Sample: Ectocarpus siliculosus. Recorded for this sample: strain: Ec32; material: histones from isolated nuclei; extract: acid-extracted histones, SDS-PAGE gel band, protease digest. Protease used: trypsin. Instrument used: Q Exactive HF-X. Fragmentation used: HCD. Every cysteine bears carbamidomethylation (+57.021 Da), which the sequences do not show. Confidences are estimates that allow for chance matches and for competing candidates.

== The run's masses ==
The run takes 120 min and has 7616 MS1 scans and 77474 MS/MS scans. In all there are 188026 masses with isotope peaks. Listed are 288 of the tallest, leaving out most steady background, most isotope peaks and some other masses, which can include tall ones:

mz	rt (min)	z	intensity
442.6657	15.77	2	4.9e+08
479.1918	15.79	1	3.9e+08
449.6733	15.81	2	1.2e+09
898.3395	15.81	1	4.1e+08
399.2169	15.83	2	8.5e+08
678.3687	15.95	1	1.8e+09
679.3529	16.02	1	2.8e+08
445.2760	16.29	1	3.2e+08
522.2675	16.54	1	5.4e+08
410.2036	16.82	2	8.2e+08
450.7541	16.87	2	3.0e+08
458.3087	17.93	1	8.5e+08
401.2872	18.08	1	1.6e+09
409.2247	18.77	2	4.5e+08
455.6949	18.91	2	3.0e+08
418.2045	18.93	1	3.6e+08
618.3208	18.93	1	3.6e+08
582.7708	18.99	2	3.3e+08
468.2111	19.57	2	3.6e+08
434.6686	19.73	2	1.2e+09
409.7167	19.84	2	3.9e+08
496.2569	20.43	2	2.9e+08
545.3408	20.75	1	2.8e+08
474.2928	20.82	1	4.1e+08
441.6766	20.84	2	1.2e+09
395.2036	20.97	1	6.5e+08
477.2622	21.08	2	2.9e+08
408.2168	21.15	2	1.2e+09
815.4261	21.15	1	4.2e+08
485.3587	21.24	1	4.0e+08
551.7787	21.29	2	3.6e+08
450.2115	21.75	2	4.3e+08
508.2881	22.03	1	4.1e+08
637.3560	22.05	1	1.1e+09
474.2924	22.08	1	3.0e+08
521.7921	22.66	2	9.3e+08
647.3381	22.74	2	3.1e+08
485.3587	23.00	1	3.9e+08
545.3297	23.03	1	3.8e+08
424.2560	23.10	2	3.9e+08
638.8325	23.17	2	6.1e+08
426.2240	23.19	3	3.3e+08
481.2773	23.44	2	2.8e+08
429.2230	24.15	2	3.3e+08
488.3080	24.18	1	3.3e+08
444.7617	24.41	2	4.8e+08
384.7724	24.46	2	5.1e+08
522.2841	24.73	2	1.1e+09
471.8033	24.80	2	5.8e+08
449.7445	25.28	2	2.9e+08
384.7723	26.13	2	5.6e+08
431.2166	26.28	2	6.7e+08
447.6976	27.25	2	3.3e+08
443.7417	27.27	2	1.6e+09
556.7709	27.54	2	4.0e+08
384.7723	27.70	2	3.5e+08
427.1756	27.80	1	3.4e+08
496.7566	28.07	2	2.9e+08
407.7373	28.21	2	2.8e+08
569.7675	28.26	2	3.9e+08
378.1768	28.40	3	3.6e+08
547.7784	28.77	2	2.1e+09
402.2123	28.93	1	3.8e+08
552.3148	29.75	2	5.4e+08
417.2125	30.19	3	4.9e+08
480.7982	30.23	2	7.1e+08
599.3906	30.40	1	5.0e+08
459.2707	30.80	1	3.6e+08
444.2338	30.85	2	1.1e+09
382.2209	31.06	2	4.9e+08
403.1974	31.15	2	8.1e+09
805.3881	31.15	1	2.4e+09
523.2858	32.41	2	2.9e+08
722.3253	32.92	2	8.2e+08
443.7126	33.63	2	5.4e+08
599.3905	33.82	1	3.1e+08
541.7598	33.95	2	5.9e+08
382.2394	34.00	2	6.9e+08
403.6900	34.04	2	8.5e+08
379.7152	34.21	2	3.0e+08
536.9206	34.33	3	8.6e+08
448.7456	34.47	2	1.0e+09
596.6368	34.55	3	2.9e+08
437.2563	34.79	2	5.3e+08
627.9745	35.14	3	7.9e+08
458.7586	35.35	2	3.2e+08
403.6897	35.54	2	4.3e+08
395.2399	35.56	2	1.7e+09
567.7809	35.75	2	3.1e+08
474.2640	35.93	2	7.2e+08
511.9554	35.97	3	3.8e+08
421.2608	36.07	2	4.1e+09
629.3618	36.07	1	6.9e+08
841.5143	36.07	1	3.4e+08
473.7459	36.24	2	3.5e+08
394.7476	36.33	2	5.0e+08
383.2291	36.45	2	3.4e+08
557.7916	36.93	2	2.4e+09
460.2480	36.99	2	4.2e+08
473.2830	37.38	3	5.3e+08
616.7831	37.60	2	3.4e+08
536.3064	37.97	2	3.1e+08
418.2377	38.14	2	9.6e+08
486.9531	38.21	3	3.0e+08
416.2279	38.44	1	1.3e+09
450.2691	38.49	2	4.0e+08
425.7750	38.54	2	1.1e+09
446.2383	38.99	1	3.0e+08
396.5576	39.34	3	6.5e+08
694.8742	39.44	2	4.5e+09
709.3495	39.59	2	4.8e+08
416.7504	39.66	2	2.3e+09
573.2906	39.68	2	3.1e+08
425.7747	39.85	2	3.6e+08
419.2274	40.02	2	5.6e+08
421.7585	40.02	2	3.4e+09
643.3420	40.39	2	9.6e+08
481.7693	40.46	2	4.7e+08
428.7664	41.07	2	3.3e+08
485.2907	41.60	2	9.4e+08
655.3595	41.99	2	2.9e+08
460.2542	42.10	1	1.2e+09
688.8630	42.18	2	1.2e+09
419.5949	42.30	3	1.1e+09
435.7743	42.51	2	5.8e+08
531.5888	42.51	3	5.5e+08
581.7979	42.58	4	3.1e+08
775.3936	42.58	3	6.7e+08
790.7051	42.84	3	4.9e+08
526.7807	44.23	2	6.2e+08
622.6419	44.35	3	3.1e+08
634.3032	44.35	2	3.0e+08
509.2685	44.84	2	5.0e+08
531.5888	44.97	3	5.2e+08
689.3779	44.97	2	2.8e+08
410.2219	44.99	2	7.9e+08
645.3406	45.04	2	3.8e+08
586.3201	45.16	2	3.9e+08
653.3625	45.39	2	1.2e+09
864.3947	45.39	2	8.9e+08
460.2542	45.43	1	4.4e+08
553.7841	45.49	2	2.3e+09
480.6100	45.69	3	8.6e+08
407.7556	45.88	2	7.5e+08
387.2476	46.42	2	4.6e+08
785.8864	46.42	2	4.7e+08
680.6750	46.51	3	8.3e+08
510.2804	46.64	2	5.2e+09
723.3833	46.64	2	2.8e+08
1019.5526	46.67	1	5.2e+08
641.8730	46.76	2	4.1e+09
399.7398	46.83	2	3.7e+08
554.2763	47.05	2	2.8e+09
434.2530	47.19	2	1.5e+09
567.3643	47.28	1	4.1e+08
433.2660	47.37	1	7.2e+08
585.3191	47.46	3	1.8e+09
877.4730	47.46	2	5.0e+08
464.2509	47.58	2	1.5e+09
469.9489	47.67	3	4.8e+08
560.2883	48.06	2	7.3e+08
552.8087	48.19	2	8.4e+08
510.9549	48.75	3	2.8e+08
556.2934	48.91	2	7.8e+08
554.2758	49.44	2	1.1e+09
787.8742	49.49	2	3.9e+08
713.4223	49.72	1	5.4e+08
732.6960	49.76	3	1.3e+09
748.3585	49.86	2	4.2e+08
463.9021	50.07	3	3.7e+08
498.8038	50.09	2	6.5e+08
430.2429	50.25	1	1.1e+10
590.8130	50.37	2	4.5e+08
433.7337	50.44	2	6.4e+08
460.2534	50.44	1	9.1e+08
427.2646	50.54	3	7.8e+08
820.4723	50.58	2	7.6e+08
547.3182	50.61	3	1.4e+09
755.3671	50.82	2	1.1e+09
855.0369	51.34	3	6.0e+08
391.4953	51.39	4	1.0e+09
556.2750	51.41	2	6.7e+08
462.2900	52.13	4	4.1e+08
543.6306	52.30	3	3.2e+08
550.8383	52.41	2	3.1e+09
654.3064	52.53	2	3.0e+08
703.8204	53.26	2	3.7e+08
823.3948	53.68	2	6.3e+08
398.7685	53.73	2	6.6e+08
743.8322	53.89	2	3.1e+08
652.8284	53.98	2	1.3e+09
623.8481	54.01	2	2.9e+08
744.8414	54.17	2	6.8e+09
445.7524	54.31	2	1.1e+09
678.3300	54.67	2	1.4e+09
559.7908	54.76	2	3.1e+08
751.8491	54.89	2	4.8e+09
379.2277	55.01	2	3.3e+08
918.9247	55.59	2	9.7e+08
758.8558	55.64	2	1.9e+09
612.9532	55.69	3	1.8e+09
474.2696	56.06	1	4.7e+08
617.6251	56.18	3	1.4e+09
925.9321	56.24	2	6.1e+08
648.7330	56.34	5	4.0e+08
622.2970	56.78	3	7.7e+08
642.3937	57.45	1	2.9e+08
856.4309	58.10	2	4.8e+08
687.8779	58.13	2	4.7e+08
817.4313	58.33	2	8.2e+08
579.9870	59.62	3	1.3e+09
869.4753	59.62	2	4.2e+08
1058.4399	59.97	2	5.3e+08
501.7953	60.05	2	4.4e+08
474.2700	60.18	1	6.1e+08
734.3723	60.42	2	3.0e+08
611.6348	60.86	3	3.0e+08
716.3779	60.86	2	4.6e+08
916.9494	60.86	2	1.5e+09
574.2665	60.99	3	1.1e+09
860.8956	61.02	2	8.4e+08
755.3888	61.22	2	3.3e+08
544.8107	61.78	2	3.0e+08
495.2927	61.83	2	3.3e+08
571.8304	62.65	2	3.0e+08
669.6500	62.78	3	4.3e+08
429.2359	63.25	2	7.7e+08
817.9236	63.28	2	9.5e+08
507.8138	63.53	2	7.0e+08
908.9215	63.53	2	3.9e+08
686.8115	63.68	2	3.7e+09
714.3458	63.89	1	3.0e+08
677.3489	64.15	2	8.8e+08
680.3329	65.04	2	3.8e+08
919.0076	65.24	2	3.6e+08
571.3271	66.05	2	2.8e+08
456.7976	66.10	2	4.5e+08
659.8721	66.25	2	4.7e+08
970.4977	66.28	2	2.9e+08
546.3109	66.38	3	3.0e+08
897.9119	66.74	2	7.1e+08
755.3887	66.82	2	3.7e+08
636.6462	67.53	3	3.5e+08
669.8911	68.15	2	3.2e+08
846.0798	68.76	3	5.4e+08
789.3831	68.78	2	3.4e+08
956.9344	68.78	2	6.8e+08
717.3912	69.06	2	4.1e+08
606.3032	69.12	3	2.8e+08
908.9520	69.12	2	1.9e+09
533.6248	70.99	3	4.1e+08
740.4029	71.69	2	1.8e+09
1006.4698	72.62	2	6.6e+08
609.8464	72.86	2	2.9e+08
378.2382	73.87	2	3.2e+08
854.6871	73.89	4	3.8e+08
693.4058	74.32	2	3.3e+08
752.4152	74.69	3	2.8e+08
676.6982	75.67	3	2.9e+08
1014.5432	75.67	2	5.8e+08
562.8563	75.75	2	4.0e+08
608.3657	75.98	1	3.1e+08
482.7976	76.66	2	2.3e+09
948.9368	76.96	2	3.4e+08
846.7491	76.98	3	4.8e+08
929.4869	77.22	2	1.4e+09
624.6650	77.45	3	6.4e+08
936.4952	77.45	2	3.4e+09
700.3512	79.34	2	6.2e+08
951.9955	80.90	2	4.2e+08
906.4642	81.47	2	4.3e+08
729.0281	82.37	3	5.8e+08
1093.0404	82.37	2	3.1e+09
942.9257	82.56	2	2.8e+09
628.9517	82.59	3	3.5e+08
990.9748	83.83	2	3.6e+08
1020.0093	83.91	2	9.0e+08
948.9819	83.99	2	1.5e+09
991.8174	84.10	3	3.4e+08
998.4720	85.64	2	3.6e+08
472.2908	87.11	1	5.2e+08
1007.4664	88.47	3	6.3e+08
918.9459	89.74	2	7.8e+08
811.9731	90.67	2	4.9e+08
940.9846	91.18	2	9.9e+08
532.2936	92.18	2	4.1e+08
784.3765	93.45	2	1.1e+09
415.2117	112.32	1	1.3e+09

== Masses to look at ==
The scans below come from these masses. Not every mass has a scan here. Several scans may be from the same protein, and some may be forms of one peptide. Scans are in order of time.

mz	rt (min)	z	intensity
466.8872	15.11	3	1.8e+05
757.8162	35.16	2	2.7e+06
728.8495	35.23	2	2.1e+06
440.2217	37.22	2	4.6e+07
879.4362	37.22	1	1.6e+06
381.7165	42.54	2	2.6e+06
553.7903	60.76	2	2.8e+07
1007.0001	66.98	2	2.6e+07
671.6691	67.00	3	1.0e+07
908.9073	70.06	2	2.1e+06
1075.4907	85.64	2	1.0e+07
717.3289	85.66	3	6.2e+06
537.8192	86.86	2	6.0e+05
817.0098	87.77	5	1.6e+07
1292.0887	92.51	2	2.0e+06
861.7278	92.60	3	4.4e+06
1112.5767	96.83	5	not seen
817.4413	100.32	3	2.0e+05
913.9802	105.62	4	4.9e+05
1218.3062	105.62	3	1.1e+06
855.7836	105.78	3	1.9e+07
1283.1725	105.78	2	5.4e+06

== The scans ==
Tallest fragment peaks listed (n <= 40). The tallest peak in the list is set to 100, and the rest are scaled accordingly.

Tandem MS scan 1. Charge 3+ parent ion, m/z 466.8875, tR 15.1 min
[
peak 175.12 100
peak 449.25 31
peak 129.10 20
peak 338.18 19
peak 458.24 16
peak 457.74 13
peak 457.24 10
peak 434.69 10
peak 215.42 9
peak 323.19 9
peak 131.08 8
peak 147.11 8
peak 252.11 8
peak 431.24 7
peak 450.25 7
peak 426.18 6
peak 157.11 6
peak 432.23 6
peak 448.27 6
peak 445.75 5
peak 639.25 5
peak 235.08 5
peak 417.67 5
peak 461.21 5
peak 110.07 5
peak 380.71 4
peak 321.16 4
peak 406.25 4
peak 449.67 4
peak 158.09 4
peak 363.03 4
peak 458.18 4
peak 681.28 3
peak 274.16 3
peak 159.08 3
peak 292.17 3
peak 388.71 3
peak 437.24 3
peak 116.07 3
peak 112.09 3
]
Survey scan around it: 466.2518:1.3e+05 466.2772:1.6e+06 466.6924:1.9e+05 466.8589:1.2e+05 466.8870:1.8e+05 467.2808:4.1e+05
Fragment ions: nothing assigned
Best candidate: no peptide assigned

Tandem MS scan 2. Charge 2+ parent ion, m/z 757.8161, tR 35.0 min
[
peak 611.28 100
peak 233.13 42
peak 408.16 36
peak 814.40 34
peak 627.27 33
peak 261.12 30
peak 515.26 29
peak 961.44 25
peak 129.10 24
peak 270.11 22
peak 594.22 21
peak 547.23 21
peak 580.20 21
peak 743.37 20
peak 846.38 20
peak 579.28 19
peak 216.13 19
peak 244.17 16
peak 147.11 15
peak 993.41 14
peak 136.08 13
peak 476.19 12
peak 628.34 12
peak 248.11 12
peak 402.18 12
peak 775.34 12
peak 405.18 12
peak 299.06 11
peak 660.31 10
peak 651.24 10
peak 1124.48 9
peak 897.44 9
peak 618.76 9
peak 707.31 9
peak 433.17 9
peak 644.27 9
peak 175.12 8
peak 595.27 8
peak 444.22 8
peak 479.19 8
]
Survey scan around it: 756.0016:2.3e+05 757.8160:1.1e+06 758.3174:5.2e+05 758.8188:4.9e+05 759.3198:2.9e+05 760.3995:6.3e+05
Fragment ions: nothing assigned
Best candidate: not identified

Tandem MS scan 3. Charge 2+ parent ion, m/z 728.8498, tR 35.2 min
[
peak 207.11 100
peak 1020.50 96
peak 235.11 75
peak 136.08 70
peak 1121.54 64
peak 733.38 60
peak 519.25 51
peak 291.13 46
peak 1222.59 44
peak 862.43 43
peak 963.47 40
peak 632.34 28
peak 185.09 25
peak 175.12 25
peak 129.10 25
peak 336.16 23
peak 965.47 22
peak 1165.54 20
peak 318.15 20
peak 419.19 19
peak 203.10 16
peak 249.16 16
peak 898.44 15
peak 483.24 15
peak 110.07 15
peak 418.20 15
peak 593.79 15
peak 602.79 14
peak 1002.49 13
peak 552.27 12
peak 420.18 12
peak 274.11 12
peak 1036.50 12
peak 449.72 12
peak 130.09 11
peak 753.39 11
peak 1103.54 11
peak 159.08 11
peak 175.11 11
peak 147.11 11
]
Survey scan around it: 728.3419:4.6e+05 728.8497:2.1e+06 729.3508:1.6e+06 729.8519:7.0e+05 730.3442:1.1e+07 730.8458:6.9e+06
Fragment ions: 175.12 is y1 +R, 418.20 is y3 +NE, 519.25 is y4 +T, 632.34 is y5 +I, 733.38 is y6 +T, 862.43 is y7 +E, 963.47 is y8 +T, 1020.50 is y9 +G, 1121.54 is y10 +T, 1222.59 is y11 +T, 235.11 is b2 +AY, 336.16 is b3 +T, 1002.49 is y9-18, 1103.54 is y10-18, 552.27 is y10-18^2, 602.79 is y11-18^2, 318.15 is b3-18, 419.19 is b4-18, 207.11 is a2, 159.08 is int(TG), 175.11 is int(TT-28), 185.09 is int(TT-18), 203.10 is int(TT), 136.08 is immonium Y
Best candidate: AYTTGTETITNER
Match confidence: 99%

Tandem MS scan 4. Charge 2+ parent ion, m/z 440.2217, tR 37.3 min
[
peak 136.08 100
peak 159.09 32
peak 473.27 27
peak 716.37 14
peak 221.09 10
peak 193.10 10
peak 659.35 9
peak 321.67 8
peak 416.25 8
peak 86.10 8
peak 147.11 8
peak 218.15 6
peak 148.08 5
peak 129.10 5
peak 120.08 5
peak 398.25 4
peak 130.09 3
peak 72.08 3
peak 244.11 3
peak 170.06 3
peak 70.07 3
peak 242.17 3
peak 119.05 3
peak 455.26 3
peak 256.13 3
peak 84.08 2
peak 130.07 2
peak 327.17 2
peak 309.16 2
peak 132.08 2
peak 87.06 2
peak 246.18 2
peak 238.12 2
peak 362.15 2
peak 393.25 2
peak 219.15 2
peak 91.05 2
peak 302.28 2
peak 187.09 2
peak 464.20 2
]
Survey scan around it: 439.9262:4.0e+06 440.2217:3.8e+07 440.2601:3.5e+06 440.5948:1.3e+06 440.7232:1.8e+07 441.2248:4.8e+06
Fragment ions: 147.11 is y1 +K, 218.15 is y2 +A, 416.25 is y4 +PT, 473.27 is y5 +G, 659.35 is y6 +W, 716.37 is y7 +G, 221.09 is b2 +YG, 464.20 is b4 +WG, 129.10 is y1-18, 130.09 is y1-17, 455.26 is y5-18, 321.67 is y6-17^2, 193.10 is a2, 238.12 is int(GPT-18), 244.11 is int(GW), 256.13 is int(GPT), 327.17 is int(GPTA), 70.07 is immonium P, 84.08 is immonium K-17, 136.08 is immonium Y, 159.09 is immonium W, 219.15 is y2 13C
Best candidate: YGWGPTAK
Match confidence: 99%

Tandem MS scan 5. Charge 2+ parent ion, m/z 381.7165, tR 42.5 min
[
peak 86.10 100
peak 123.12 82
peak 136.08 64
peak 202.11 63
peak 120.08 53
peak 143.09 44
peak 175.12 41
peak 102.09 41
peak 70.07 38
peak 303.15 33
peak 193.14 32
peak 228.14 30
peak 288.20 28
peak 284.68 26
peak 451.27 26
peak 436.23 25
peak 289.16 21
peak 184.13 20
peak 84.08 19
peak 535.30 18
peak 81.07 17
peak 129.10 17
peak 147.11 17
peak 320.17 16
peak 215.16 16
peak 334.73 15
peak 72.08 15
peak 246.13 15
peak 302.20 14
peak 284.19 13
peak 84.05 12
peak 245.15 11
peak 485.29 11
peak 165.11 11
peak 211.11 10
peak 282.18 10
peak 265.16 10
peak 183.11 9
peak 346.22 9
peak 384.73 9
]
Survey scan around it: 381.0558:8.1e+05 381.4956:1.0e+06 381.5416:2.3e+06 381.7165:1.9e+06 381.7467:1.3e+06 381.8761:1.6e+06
Fragment ions: 175.12 is y1 +R, 289.16 is y3 +GG, 436.23 is y4 +F, 535.30 is y5 +V, 228.14 is b2 +LN, 211.11 is b2-17, 72.08 is immonium V, 86.10 is immonium L/I, 120.08 is immonium F
Best candidate: LNVFGGR
Match confidence: 95%

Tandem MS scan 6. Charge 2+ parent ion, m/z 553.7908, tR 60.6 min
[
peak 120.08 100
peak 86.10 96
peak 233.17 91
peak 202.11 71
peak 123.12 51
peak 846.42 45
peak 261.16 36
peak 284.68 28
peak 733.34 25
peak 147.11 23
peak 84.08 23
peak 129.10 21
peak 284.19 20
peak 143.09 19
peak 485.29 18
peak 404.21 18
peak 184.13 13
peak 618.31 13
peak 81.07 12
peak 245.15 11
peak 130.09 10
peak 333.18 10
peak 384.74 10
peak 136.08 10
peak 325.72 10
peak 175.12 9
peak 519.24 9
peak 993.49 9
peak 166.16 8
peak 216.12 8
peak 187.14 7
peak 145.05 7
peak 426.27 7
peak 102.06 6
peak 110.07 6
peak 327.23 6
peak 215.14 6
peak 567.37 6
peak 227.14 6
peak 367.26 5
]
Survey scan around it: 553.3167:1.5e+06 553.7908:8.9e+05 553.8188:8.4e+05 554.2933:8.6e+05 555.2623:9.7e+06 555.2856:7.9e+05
Fragment ions: 147.11 is y1 +K, 333.18 is y3 +GE, 404.21 is y4 +A, 519.24 is y5 +D, 618.31 is y6 +V, 733.34 is y7 +D, 846.42 is y8 +L, 993.49 is y9 +F, 261.16 is b2 +LF, 129.10 is y1-18, 130.09 is y1-17, 233.17 is a2, 84.08 is immonium K-17, 86.10 is immonium L/I, 102.06 is immonium E, 120.08 is immonium F
Best candidate: LFLDVDAGEK
Match confidence: 99%

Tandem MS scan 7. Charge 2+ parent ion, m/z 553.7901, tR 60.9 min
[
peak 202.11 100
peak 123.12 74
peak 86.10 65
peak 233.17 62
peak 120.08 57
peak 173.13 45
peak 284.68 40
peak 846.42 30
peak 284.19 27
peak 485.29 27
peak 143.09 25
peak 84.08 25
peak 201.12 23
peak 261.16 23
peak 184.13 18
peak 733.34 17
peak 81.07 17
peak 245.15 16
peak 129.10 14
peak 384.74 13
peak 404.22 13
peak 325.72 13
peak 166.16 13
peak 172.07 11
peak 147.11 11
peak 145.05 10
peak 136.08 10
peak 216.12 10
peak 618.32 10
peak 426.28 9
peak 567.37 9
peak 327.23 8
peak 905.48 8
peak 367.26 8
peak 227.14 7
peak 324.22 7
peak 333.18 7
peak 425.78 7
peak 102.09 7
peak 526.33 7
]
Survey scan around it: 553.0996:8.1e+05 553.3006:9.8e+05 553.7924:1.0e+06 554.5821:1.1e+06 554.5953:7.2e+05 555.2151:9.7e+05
Same precursor as scan 6 and at about the same time. Shared peaks include that scan's b2, y1, y3, y4, y6, y7 and y8.
Fragment ions: 147.11 is y1 +K, 333.18 is y3 +GE, 404.22 is y4 +A, 618.32 is y6 +VD, 733.34 is y7 +D, 846.42 is y8 +L, 261.16 is b2 +LF, 129.10 is y1-18, 233.17 is a2, 84.08 is immonium K-17, 86.10 is immonium L/I, 120.08 is immonium F
Best candidate: LFLDVDAGEK
Match confidence: 99%

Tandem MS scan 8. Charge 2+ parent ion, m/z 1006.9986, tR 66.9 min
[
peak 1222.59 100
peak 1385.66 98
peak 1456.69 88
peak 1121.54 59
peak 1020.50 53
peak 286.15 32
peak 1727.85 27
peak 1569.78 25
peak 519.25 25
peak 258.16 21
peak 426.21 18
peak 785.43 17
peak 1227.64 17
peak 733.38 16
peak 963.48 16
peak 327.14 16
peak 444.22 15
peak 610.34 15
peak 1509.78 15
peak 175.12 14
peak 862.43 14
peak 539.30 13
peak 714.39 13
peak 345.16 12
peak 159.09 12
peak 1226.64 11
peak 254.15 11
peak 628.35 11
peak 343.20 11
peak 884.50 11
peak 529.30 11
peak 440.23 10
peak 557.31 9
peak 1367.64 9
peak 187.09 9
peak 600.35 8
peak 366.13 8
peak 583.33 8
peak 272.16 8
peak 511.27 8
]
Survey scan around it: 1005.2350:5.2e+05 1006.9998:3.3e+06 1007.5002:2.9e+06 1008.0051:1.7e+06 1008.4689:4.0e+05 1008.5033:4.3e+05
Compared with scan 3, the neutral mass is about 556.30 Da heavier. Shared peaks include scan 3's y1, y4, y6, y7, y8, y9, y10 and y11.
Fragment ions: 175.12 is y1 +R, 519.25 is y4 +TNE, 733.38 is y6 +TI, 862.43 is y7 +E, 963.48 is y8 +T, 1020.50 is y9 +G, 1121.54 is y10 +T, 1222.59 is y11 +T, 1385.66 is y12 +Y, 1456.69 is y13 +A, 1569.78 is y14 +L, 1727.85 is y16 +GT, 286.15 is b2 +VW, 444.22 is b4 +GT, 557.31 is b5 +L, 628.35 is b6 +A, 1367.64 is y12-18, 426.21 is b4-18, 539.30 is b5-18, 610.34 is b6-18, 258.16 is a2, 600.35 is a6, 254.15 is int(GTL-18), 272.16 is int(GTL), 327.14 is int(WGT-18), 343.20 is int(GTLA), 345.16 is int(WGT), 159.09 is immonium W
Best candidate: VWGTLAYTTGTETITNER
Match confidence: 99%

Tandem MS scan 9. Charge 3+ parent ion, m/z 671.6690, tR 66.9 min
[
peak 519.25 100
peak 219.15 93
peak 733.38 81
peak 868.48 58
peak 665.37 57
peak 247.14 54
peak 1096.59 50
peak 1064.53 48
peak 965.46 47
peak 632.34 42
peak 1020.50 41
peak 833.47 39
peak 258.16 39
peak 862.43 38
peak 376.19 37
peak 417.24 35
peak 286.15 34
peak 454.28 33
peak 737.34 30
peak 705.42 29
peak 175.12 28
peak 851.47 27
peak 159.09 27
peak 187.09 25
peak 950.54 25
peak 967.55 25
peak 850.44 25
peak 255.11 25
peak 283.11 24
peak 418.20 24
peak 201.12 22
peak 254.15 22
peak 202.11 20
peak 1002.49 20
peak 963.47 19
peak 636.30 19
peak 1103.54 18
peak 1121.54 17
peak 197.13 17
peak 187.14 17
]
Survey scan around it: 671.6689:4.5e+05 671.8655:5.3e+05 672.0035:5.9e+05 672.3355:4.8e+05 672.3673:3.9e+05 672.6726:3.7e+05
Same neutral mass as scan 8, in a different charge state and at about the same time. Recurring here: that scan's b2, y1, y4, y6, y7, y8, y9 and y10.
Fragment ions: 175.12 is y1 +R, 418.20 is y3 +NE, 519.25 is y4 +T, 632.34 is y5 +I, 733.38 is y6 +T, 862.43 is y7 +E, 963.47 is y8 +T, 1020.50 is y9 +G, 1121.54 is y10 +T, 286.15 is b2 +VW, 1002.49 is y9-18, 1103.54 is y10-18, 258.16 is a2, 159.09 is immonium W
Best candidate: VWGTLAYTTGTETITNER
Match confidence: 99%
Looks chimeric with: FVEVYSASLLSK [z=2] - 247.14 is b2, 376.19 is b3, 705.42 is y7, 868.48 is y8, 967.55 is y9, 1096.59 is y10

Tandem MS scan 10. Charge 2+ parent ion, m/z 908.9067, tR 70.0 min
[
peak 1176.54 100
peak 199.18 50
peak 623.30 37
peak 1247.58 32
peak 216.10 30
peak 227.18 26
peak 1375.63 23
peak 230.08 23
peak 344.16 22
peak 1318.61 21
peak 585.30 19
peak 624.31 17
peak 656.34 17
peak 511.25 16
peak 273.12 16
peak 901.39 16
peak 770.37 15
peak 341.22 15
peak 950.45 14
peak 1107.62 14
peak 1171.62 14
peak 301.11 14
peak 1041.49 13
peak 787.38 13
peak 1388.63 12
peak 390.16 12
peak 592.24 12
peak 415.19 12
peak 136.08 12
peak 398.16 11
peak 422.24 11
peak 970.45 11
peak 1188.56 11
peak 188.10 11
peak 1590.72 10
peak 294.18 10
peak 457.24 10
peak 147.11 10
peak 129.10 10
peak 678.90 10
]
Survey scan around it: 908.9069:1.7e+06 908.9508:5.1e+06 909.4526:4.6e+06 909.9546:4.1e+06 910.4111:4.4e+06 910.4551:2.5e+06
Fragment ions: 147.11 is y1 +K, 623.30 is y5, 770.37 is y6 +F, 970.45 is y8 +AE, 1041.49 is y9 +A, 1188.56 is y10 +F, 1388.63 is y12 +AE, 230.08 is b2 +DN, 301.11 is b3 +A, 129.10 is y1-18, 273.12 is a3, 390.16 is int(PEY), 136.08 is immonium Y
Best candidate: DNAQAEFAAEFPEYSK
Match confidence: 99%

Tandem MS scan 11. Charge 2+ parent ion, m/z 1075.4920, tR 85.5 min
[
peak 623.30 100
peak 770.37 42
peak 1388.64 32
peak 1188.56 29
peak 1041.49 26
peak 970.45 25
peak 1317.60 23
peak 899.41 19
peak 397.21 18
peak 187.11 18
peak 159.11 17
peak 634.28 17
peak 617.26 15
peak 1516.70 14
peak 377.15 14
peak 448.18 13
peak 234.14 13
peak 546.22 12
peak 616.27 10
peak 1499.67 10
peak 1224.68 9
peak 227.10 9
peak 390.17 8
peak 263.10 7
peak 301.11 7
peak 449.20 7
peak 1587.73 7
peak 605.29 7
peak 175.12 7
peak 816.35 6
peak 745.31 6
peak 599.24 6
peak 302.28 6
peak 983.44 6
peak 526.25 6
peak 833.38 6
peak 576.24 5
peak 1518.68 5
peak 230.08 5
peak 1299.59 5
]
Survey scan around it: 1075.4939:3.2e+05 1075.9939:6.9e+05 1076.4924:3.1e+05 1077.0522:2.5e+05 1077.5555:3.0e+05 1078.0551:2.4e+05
Against scan 10, this peptide measures about 333.17 Da heavier. The peaks in common include that scan's y5, y6, y8, y9, y10 and y12. Moved by the same mass: that scan's b3 to 634.28 (b6 here).
Fragment ions: 234.14 is y2 +SK, 397.21 is y3 +Y, 526.25 is y4 +E, 623.30 is y5 +P, 770.37 is y6 +F, 899.41 is y7 +E, 970.45 is y8 +A, 1041.49 is y9 +A, 1188.56 is y10 +F, 1317.60 is y11 +E, 1388.64 is y12 +A, 1516.70 is y13 +Q, 1587.73 is y14 +A, 187.11 is b2 +SV, 449.20 is b4 +FD, 634.28 is b6 +NA, 833.38 is b8 +QA, 605.29 is y5-18, 1299.59 is y11-18, 1499.67 is y13-17, 546.22 is b5-17, 616.27 is b6-18, 617.26 is b6-17, 745.31 is b7-17, 816.35 is b8-17, 159.11 is a2, 227.10 is int(PE), 230.08 is int(DN), 263.10 is int(FD), 301.11 is int(DNA), 377.15 is int(FDN), 390.17 is int(PEY), 448.18 is int(FDNA)
Best candidate: SVFDNAQAEFAAEFPEYSK
Match confidence: 99%

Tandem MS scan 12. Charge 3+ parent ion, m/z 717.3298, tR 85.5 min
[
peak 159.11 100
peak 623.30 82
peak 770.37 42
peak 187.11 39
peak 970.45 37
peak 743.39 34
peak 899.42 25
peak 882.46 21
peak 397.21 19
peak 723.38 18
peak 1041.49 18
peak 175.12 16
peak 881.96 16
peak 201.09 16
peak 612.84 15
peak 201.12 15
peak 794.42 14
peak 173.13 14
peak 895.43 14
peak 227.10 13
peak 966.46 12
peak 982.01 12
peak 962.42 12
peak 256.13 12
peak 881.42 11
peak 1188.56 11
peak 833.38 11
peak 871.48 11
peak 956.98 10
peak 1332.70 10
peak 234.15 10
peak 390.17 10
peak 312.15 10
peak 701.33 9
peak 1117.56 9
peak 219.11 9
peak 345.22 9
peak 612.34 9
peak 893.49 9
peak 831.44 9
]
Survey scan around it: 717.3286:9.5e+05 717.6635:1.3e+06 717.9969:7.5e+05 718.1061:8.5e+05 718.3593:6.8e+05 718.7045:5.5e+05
Same neutral mass as scan 11, at another charge and at about the same time. Recurring here: scan 11's y2, y3, y5, y6, y7, y8, y9 and y10.
Fragment ions: 234.15 is y2 +SK, 397.21 is y3 +Y, 623.30 is y5 +PE, 312.15 is y5^2, 770.37 is y6 +F, 899.42 is y7 +E, 970.45 is y8 +A, 1041.49 is y9 +A, 1188.56 is y10 +F, 187.11 is b2 +SV, 833.38 is b8, 962.42 is b9 +E, 159.11 is a2, 201.09 is int(AE), 219.11 is int(FA), 227.10 is int(PE), 390.17 is int(PEY)
Best candidate: SVFDNAQAEFAAEFPEYSK
Match confidence: 99%

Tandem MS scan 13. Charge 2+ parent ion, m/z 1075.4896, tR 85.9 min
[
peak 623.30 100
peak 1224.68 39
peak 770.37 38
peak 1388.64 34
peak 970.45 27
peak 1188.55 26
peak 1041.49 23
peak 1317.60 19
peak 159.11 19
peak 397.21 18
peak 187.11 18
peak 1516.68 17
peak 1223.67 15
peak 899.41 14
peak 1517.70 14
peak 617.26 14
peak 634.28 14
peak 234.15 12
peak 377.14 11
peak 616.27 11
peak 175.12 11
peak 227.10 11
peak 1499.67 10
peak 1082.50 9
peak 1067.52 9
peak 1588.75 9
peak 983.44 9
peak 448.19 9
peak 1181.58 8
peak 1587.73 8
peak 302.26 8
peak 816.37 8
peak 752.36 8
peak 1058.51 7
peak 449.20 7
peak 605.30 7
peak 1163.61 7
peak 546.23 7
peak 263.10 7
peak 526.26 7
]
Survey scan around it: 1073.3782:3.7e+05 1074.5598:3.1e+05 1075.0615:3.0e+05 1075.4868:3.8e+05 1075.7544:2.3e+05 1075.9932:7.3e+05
The same neutral mass as scan 12, in a different charge state and at about the same time. Shared peaks include scan 12's y2, y3, y5, y6, y7, y8, y9 and y10.
Fragment ions: 234.15 is y2 +SK, 397.21 is y3 +Y, 623.30 is y5 +PE, 770.37 is y6 +F, 899.41 is y7 +E, 970.45 is y8 +A, 1041.49 is y9 +A, 1188.55 is y10 +F, 1317.60 is y11 +E, 1388.64 is y12 +A, 1587.73 is y14 +AQ, 187.11 is b2 +SV, 449.20 is b4 +FD, 634.28 is b6 +NA, 605.30 is y5-18, 752.36 is y6-18, 1499.67 is y13-17, 616.27 is b6-18, 617.26 is b6-17, 159.11 is a2, 227.10 is int(PE), 263.10 is int(FD), 377.14 is int(FDN), 1588.75 is y14 13C
Best candidate: SVFDNAQAEFAAEFPEYSK
Match confidence: 99%

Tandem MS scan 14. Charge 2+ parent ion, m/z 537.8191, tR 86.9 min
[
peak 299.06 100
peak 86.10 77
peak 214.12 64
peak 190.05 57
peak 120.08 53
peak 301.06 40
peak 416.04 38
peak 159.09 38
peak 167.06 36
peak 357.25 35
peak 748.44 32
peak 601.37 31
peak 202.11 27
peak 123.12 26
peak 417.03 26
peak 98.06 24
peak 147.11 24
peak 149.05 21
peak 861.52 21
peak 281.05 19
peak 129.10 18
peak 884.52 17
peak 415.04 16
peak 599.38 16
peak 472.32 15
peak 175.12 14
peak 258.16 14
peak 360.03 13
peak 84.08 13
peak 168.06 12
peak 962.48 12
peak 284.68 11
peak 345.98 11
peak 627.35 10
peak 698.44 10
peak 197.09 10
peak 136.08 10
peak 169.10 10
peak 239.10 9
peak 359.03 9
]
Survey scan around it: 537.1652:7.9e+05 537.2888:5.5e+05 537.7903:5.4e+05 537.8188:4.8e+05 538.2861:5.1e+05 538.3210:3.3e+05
Fragment ions: 175.12 is y1 +R, 472.32 is y4 +ALL, 601.37 is y5 +E, 748.44 is y6 +F, 861.52 is y7 +L, 214.12 is b2 +VN, 197.09 is b2-17, 86.10 is immonium L/I, 120.08 is immonium F
Best candidate: VNLFEALLR
Match confidence: 99%

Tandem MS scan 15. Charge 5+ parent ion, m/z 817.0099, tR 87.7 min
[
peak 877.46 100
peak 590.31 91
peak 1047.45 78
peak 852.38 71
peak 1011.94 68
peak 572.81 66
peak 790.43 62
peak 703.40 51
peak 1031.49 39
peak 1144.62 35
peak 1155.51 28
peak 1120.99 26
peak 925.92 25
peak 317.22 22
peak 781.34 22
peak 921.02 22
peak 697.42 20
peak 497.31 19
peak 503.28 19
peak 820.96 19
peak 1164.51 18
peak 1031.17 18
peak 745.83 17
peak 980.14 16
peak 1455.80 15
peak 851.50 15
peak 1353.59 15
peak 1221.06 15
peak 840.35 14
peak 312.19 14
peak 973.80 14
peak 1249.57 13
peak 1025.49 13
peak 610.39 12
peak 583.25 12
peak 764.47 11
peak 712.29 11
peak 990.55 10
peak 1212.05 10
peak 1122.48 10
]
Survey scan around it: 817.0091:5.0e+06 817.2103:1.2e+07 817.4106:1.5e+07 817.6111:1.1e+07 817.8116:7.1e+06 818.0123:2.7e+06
Fragment ions: nothing assigned
Best candidate: unassigned

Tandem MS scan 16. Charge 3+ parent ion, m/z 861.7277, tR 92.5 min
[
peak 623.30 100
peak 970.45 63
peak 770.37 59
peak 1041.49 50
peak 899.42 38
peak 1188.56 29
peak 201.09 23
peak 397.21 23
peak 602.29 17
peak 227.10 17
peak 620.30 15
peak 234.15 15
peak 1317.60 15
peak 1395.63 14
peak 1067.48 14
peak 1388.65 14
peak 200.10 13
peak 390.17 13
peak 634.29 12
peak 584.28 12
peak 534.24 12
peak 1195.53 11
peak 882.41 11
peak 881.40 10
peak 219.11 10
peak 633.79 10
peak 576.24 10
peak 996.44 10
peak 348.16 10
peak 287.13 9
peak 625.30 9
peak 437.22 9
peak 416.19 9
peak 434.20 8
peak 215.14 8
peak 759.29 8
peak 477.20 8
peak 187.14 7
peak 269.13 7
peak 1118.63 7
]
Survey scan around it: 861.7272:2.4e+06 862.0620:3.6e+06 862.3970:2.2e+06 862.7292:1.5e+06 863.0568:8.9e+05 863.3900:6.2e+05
Against scan 11, the neutral mass is about 433.19 Da heavier. Shared peaks include scan 11's y5, y6, y7, y8, y9, y10, y11 and y12. Moved by the same mass: that scan's b2 to 620.30 (b7 here), b4 to 882.41 (b9 here), b6 to 1067.48 (b11 here).
Fragment ions: 234.15 is y2 +SK, 397.21 is y3 +Y, 623.30 is y5 +PE, 770.37 is y6 +F, 899.42 is y7 +E, 970.45 is y8 +A, 1041.49 is y9 +A, 1188.56 is y10 +F, 1317.60 is y11 +E, 1388.65 is y12 +A, 200.10 is b3 +AAG, 287.13 is b4 +S, 434.20 is b5 +F, 620.30 is b7 +SV, 882.41 is b9 +FD, 996.44 is b10 +N, 1067.48 is b11 +A, 1195.53 is b12 +Q, 1395.63 is b14 +AE, 881.40 is y7-18, 269.13 is b4-18, 416.19 is b5-18, 602.29 is b7-18, 201.09 is int(AE), 219.11 is int(FA), 227.10 is int(PE), 348.16 is int(AEF), 390.17 is int(PEY), 477.20 is int(PEYS)
Best candidate: AAGSFSVFDNAQAEFAAEFPEYSK
Match confidence: 99%

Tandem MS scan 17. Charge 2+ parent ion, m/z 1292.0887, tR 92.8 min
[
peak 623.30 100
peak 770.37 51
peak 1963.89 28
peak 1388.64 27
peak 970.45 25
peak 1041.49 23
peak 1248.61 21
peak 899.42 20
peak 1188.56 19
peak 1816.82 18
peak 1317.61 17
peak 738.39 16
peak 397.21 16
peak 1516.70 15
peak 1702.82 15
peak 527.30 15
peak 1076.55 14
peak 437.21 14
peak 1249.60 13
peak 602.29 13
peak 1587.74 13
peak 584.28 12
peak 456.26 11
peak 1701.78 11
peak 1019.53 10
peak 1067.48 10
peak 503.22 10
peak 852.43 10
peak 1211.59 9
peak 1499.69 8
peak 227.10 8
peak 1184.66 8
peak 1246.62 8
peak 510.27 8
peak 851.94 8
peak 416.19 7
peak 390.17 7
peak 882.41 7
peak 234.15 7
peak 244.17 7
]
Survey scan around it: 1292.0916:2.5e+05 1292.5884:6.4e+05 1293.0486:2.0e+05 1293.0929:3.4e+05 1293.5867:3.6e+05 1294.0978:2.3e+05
The same neutral mass as scan 16, in a different charge state and at about the same time. Shared peaks include scan 16's y5, y6, y7, y8, y9, y10, y11 and y12.
Fragment ions: 234.15 is y2 +SK, 397.21 is y3 +Y, 623.30 is y5 +PE, 770.37 is y6 +F, 899.42 is y7 +E, 970.45 is y8 +A, 1041.49 is y9 +A, 1188.56 is y10 +F, 1317.61 is y11 +E, 1388.64 is y12 +A, 1516.70 is y13 +Q, 1587.74 is y14 +A, 1701.78 is y15 +N, 1816.82 is y16 +D, 1963.89 is y17 +F, 882.41 is b9, 1067.48 is b11 +NA, 1499.69 is y13-17, 416.19 is b5-18, 503.22 is b6-18, 602.29 is b7-18, 227.10 is int(PE), 390.17 is int(PEY)
Best candidate: AAGSFSVFDNAQAEFAAEFPEYSK
Match confidence: 99%

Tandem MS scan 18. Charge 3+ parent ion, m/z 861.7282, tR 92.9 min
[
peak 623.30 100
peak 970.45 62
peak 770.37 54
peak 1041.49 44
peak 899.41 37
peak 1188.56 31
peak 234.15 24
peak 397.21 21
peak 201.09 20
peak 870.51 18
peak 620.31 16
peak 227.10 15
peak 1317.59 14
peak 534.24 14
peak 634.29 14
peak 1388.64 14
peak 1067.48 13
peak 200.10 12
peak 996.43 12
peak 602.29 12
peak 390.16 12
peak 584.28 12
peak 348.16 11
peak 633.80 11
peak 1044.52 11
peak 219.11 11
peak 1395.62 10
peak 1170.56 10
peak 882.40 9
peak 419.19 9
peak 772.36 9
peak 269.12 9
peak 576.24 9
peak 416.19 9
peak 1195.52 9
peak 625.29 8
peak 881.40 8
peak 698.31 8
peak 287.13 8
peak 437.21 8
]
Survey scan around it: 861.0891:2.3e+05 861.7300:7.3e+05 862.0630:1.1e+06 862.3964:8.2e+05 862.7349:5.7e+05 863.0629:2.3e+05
The same neutral mass as scan 17, in a different charge state and at about the same time. Shared peaks include scan 17's y5, y6, y7, y8, y9, y10, y11 and y12.
Fragment ions: 234.15 is y2 +SK, 397.21 is y3 +Y, 623.30 is y5 +PE, 770.37 is y6 +F, 899.41 is y7 +E, 970.45 is y8 +A, 1041.49 is y9 +A, 1188.56 is y10 +F, 1317.59 is y11 +E, 1388.64 is y12 +A, 200.10 is b3 +AAG, 287.13 is b4 +S, 620.31 is b7 +FSV, 882.40 is b9 +FD, 1067.48 is b11 +NA, 1395.62 is b14 +QAE, 881.40 is y7-18, 269.12 is b4-18, 416.19 is b5-18, 602.29 is b7-18, 201.09 is int(AE), 219.11 is int(FA), 227.10 is int(PE), 348.16 is int(AEF), 390.16 is int(PEY), 419.19 is int(AEFA)
Best candidate: AAGSFSVFDNAQAEFAAEFPEYSK
Match confidence: 99%

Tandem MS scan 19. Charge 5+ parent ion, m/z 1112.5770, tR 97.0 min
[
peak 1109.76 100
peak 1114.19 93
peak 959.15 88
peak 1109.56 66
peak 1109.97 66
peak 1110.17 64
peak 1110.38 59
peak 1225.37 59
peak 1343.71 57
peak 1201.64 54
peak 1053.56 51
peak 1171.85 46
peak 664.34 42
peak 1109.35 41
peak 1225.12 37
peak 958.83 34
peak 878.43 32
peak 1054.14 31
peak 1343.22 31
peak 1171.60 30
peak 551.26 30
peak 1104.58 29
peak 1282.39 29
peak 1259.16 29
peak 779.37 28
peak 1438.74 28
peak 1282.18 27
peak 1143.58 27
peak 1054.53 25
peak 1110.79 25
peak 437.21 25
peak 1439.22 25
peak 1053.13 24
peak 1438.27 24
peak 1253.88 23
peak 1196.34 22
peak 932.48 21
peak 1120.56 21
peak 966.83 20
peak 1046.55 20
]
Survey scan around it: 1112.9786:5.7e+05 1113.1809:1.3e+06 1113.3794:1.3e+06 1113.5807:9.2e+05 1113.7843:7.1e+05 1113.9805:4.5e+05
Fragment ions: nothing assigned
Best candidate: unknown

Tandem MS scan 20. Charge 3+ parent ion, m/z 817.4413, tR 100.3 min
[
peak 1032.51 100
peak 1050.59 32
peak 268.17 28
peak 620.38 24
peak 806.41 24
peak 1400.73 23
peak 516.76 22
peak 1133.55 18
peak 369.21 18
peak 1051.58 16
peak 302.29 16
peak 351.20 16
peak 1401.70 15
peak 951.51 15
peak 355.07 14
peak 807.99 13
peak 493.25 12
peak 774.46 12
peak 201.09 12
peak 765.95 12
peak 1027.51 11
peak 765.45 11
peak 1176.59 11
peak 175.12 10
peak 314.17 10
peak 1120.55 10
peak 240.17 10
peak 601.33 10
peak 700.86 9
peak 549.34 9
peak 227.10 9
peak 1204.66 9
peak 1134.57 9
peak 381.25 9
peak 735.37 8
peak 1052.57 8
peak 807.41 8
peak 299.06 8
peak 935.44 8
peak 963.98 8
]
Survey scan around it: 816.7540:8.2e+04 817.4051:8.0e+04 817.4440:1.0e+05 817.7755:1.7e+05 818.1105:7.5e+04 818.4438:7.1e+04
Fragment ions: 175.12 is y1 +R, 493.25 is y4 +FNG, 735.37 is y6 +EI, 806.41 is y7 +A, 935.44 is y8 +E, 1032.51 is y9 +P, 516.76 is y9^2, 1133.55 is y10 +T, 1400.73 is y13 +PGL, 700.86 is y13^2, 620.38 is b7, 951.51 is b10 +PSF, 1050.59 is b11 +V, 1204.66 is b13 +PG, 201.09 is int(EA), 227.10 is int(PE), 268.17 is int(PGL), 314.17 is int(AEI), 369.21 is int(PGLT), 381.25 is int(PGLI), 549.34 is int(PAPGLI)
Best candidate: APAPGLIPSFVPGLTPEAEIFNGR
Match confidence: 90%

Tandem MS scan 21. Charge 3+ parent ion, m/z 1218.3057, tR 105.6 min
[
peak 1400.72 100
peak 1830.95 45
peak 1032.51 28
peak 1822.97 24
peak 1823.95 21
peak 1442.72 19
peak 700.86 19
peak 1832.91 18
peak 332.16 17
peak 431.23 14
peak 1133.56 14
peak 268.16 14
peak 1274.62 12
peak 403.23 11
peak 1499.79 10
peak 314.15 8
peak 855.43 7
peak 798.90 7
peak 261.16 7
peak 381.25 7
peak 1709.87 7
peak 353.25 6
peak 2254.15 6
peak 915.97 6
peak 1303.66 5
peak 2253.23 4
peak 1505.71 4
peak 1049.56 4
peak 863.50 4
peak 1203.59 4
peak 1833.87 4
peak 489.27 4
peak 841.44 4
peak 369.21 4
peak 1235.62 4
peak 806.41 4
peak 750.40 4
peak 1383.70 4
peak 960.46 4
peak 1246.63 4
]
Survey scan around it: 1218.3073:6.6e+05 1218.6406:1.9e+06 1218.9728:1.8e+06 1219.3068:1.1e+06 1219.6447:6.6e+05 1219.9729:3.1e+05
Compared with scan 20, the neutral mass is about 1202.59 Da heavier. Shared peaks include that scan's y7, y9, y10, y13 and y13^2. Moved by the same mass: scan 20's b7 to 1822.97 (b18 here).
Fragment ions: 806.41 is y7, 1032.51 is y9 +PE, 1133.56 is y10 +T, 1246.63 is y11 +L, 1303.66 is y12 +G, 1400.72 is y13 +P, 700.86 is y13^2, 1499.79 is y14 +V, 1830.95 is y17 +PSF, 915.97 is y17^2, 261.16 is b2 +LF, 489.27 is b4 +LD, 960.46 is b9, 1203.59 is b11 +KD, 1274.62 is b12 +A, 1442.72 is b14 +PA, 798.90 is b16^2 +PG, 1709.87 is b17 +L, 1822.97 is b18 +I, 1383.70 is y13-17, 268.16 is int(PGL), 314.15 is int(PSF-18), 332.16 is int(PSF), 369.21 is int(PGLT), 381.25 is int(PGLI), 431.23 is int(PSFV)
Best candidate: LFLDVDAGEKDAPAPGLIPSFVPGLTPEAEIFNGR
Match confidence: 90%

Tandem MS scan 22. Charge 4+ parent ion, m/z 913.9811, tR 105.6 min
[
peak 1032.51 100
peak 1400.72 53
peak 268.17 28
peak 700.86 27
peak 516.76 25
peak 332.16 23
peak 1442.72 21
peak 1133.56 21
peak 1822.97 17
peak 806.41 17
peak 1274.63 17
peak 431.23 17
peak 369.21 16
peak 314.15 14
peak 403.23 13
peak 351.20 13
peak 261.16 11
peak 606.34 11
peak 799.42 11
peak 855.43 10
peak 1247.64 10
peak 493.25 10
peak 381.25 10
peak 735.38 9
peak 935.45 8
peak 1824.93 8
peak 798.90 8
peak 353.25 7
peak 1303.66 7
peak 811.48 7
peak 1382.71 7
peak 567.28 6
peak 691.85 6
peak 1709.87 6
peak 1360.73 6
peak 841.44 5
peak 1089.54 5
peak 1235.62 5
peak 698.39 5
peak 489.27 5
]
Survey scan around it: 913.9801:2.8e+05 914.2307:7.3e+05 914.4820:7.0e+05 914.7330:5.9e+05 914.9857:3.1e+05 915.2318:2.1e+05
The same neutral mass as scan 21, at another charge and at about the same time. The peaks in common include scan 21's b17, b18, y7, y9, y10, y12, y13 and y13^2.
Fragment ions: 493.25 is y4, 606.34 is y5 +I, 735.38 is y6 +E, 806.41 is y7 +A, 935.45 is y8 +E, 1032.51 is y9 +P, 516.76 is y9^2, 1133.56 is y10 +T, 567.28 is y10^2, 1303.66 is y12 +GL, 1400.72 is y13 +P, 700.86 is y13^2, 261.16 is b2 +LF, 489.27 is b4 +LD, 1274.63 is b12, 1442.72 is b14 +PA, 798.90 is b16^2 +PG, 1709.87 is b17 +L, 855.43 is b17^2, 1822.97 is b18 +I, 1382.71 is y13-18, 691.85 is y13-18^2, 268.17 is int(PGL), 314.15 is int(PSF-18), 332.16 is int(PSF), 369.21 is int(PGLT), 381.25 is int(PGLI), 431.23 is int(PSFV)
Best candidate: LFLDVDAGEKDAPAPGLIPSFVPGLTPEAEIFNGR
Match confidence: 90%

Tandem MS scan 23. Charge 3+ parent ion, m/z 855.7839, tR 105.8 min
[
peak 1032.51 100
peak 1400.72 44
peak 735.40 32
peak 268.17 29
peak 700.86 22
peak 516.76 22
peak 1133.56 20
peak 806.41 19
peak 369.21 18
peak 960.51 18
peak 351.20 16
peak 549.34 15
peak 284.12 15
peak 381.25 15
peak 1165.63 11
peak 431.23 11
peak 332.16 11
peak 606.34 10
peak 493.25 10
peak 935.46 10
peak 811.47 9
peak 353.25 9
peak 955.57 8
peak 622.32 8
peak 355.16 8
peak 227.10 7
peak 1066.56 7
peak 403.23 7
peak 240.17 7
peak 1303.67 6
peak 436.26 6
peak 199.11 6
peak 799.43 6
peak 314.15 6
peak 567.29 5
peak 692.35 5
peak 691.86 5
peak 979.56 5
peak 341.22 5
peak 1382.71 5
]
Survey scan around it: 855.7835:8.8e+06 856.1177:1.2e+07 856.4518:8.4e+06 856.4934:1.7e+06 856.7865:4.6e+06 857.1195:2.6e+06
Against scan 20, this peptide measures about 115.03 Da heavier. Shared peaks include scan 20's y4, y7, y8, y9, y9^2, y10, y13 and y13^2. Moved by the same mass: scan 20's b7 to 735.40 (b8 here), b10 to 1066.56 (b11 here), b11 to 1165.63 (b12 here).
Fragment ions: 493.25 is y4, 606.34 is y5 +I, 806.41 is y7 +AE, 935.46 is y8 +E, 1032.51 is y9 +P, 516.76 is y9^2, 1133.56 is y10 +T, 567.29 is y10^2, 1303.67 is y12 +GL, 1400.72 is y13 +P, 700.86 is y13^2, 284.12 is b3 +DAP, 355.16 is b4 +A, 622.32 is b7 +PGL, 735.40 is b8 +I, 1066.56 is b11 +PSF, 1165.63 is b12 +V, 1382.71 is y13-18, 691.86 is y13-18^2, 692.35 is y13-17^2, 199.11 is int(TP), 227.10 is int(PE), 268.17 is int(PGL), 314.15 is int(PSF-18), 332.16 is int(PSF), 369.21 is int(PGLT), 381.25 is int(PGLI), 431.23 is int(PSFV), 436.26 is int(PAPGL), 549.34 is int(PAPGLI)
Best candidate: DAPAPGLIPSFVPGLTPEAEIFNGR
Match confidence: 99%

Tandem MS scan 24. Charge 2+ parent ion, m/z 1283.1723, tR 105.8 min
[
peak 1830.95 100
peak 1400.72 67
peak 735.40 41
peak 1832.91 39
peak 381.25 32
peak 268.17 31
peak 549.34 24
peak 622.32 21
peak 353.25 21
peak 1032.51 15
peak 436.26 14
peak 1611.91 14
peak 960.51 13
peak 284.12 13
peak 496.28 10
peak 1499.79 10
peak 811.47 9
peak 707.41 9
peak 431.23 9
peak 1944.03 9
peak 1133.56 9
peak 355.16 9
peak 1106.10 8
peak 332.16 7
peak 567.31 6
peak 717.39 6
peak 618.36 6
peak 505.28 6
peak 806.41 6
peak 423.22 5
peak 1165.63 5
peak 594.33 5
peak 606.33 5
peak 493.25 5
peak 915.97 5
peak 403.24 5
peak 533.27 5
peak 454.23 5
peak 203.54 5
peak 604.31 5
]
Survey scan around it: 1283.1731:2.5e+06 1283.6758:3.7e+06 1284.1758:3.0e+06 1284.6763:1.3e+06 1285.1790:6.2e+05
Same neutral mass as scan 23, at another charge and at about the same time. The peaks in common include that scan's b8, b12, y4, y5, y7, y9, y10 and y13.
Fragment ions: 493.25 is y4, 606.33 is y5 +I, 806.41 is y7 +AE, 1032.51 is y9 +PE, 1133.56 is y10 +T, 1400.72 is y13 +PGL, 1499.79 is y14 +V, 915.97 is y17^2 +PSF, 1944.03 is y18 +I, 1106.10 is y21^2 +PGL, 284.12 is b3 +DAP, 355.16 is b4 +A, 622.32 is b7 +PGL, 735.40 is b8 +I, 1165.63 is b12, 1830.95 is b19, 604.31 is b7-18, 717.39 is b8-18, 594.33 is a7, 707.41 is a8, 268.17 is int(PGL), 332.16 is int(PSF), 381.25 is int(PGLI), 431.23 is int(PSFV), 436.26 is int(PAPGL), 549.34 is int(PAPGLI)
Best candidate: DAPAPGLIPSFVPGLTPEAEIFNGR
Match confidence: 99%

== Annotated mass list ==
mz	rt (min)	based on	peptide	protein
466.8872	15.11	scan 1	no label	-
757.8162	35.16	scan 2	no label	-
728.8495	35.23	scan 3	AYTTGTETITNER	CAB/ELIP/HLIP superfamily of protein (D7FTS3)
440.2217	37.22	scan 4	YGWGPTAK	CAB/ELIP/HLIP superfamily of protein (D7FTS3)
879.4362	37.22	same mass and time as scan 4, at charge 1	YGWGPTAK	CAB/ELIP/HLIP superfamily of protein (D7FTS3)
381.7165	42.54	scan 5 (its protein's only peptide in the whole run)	LNVFGGR	Thioredoxin domain-containing protein (D7FNN2) (rests on one peptide)
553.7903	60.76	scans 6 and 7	LFLDVDAGEK	CAB/ELIP/HLIP superfamily of protein (D7FTS3)
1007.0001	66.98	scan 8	VWGTLAYTTGTETITNER	CAB/ELIP/HLIP superfamily of protein (D7FTS3)
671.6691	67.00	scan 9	VWGTLAYTTGTETITNER	CAB/ELIP/HLIP superfamily of protein (D7FTS3)
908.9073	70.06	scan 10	DNAQAEFAAEFPEYSK	CAB/ELIP/HLIP superfamily of protein (D7FTS3)
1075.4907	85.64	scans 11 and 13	SVFDNAQAEFAAEFPEYSK	CAB/ELIP/HLIP superfamily of protein (D7FTS3)
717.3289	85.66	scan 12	SVFDNAQAEFAAEFPEYSK	CAB/ELIP/HLIP superfamily of protein (D7FTS3)
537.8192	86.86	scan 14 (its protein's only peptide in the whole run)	VNLFEALLR	Importin-7 (Imp7) (Ran-binding protein 7) (RanBP7) (D8LDH6) (rests on one peptide)
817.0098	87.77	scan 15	no label	-
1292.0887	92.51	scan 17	AAGSFSVFDNAQAEFAAEFPEYSK	CAB/ELIP/HLIP superfamily of protein (D7FTS3)
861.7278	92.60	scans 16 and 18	AAGSFSVFDNAQAEFAAEFPEYSK	CAB/ELIP/HLIP superfamily of protein (D7FTS3)
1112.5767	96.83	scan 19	no label	-
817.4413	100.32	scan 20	APAPGLIPSFVPGLTPEAEIFNGR	CAB/ELIP/HLIP superfamily of protein (D7FTS3)
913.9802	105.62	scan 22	LFLDVDAGEKDAPAPGLIPSFVPGLTPEAEIFNGR	CAB/ELIP/HLIP superfamily of protein (D7FTS3)
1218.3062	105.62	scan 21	LFLDVDAGEKDAPAPGLIPSFVPGLTPEAEIFNGR	CAB/ELIP/HLIP superfamily of protein (D7FTS3)
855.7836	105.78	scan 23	DAPAPGLIPSFVPGLTPEAEIFNGR	CAB/ELIP/HLIP superfamily of protein (D7FTS3)
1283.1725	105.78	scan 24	DAPAPGLIPSFVPGLTPEAEIFNGR	CAB/ELIP/HLIP superfamily of protein (D7FTS3)

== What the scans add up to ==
- Scans 3, 4, 6, 7, 8, 9, 10, 11, 12, 13, 16, 17, 18, 20, 21, 22, 23 and 24: 10 peptides of CAB/ELIP/HLIP superfamily of protein (Esi_0256_0036, D7FTS3). These scans cover residues 46-77, 116-133 and 161-195 of its 228 residues.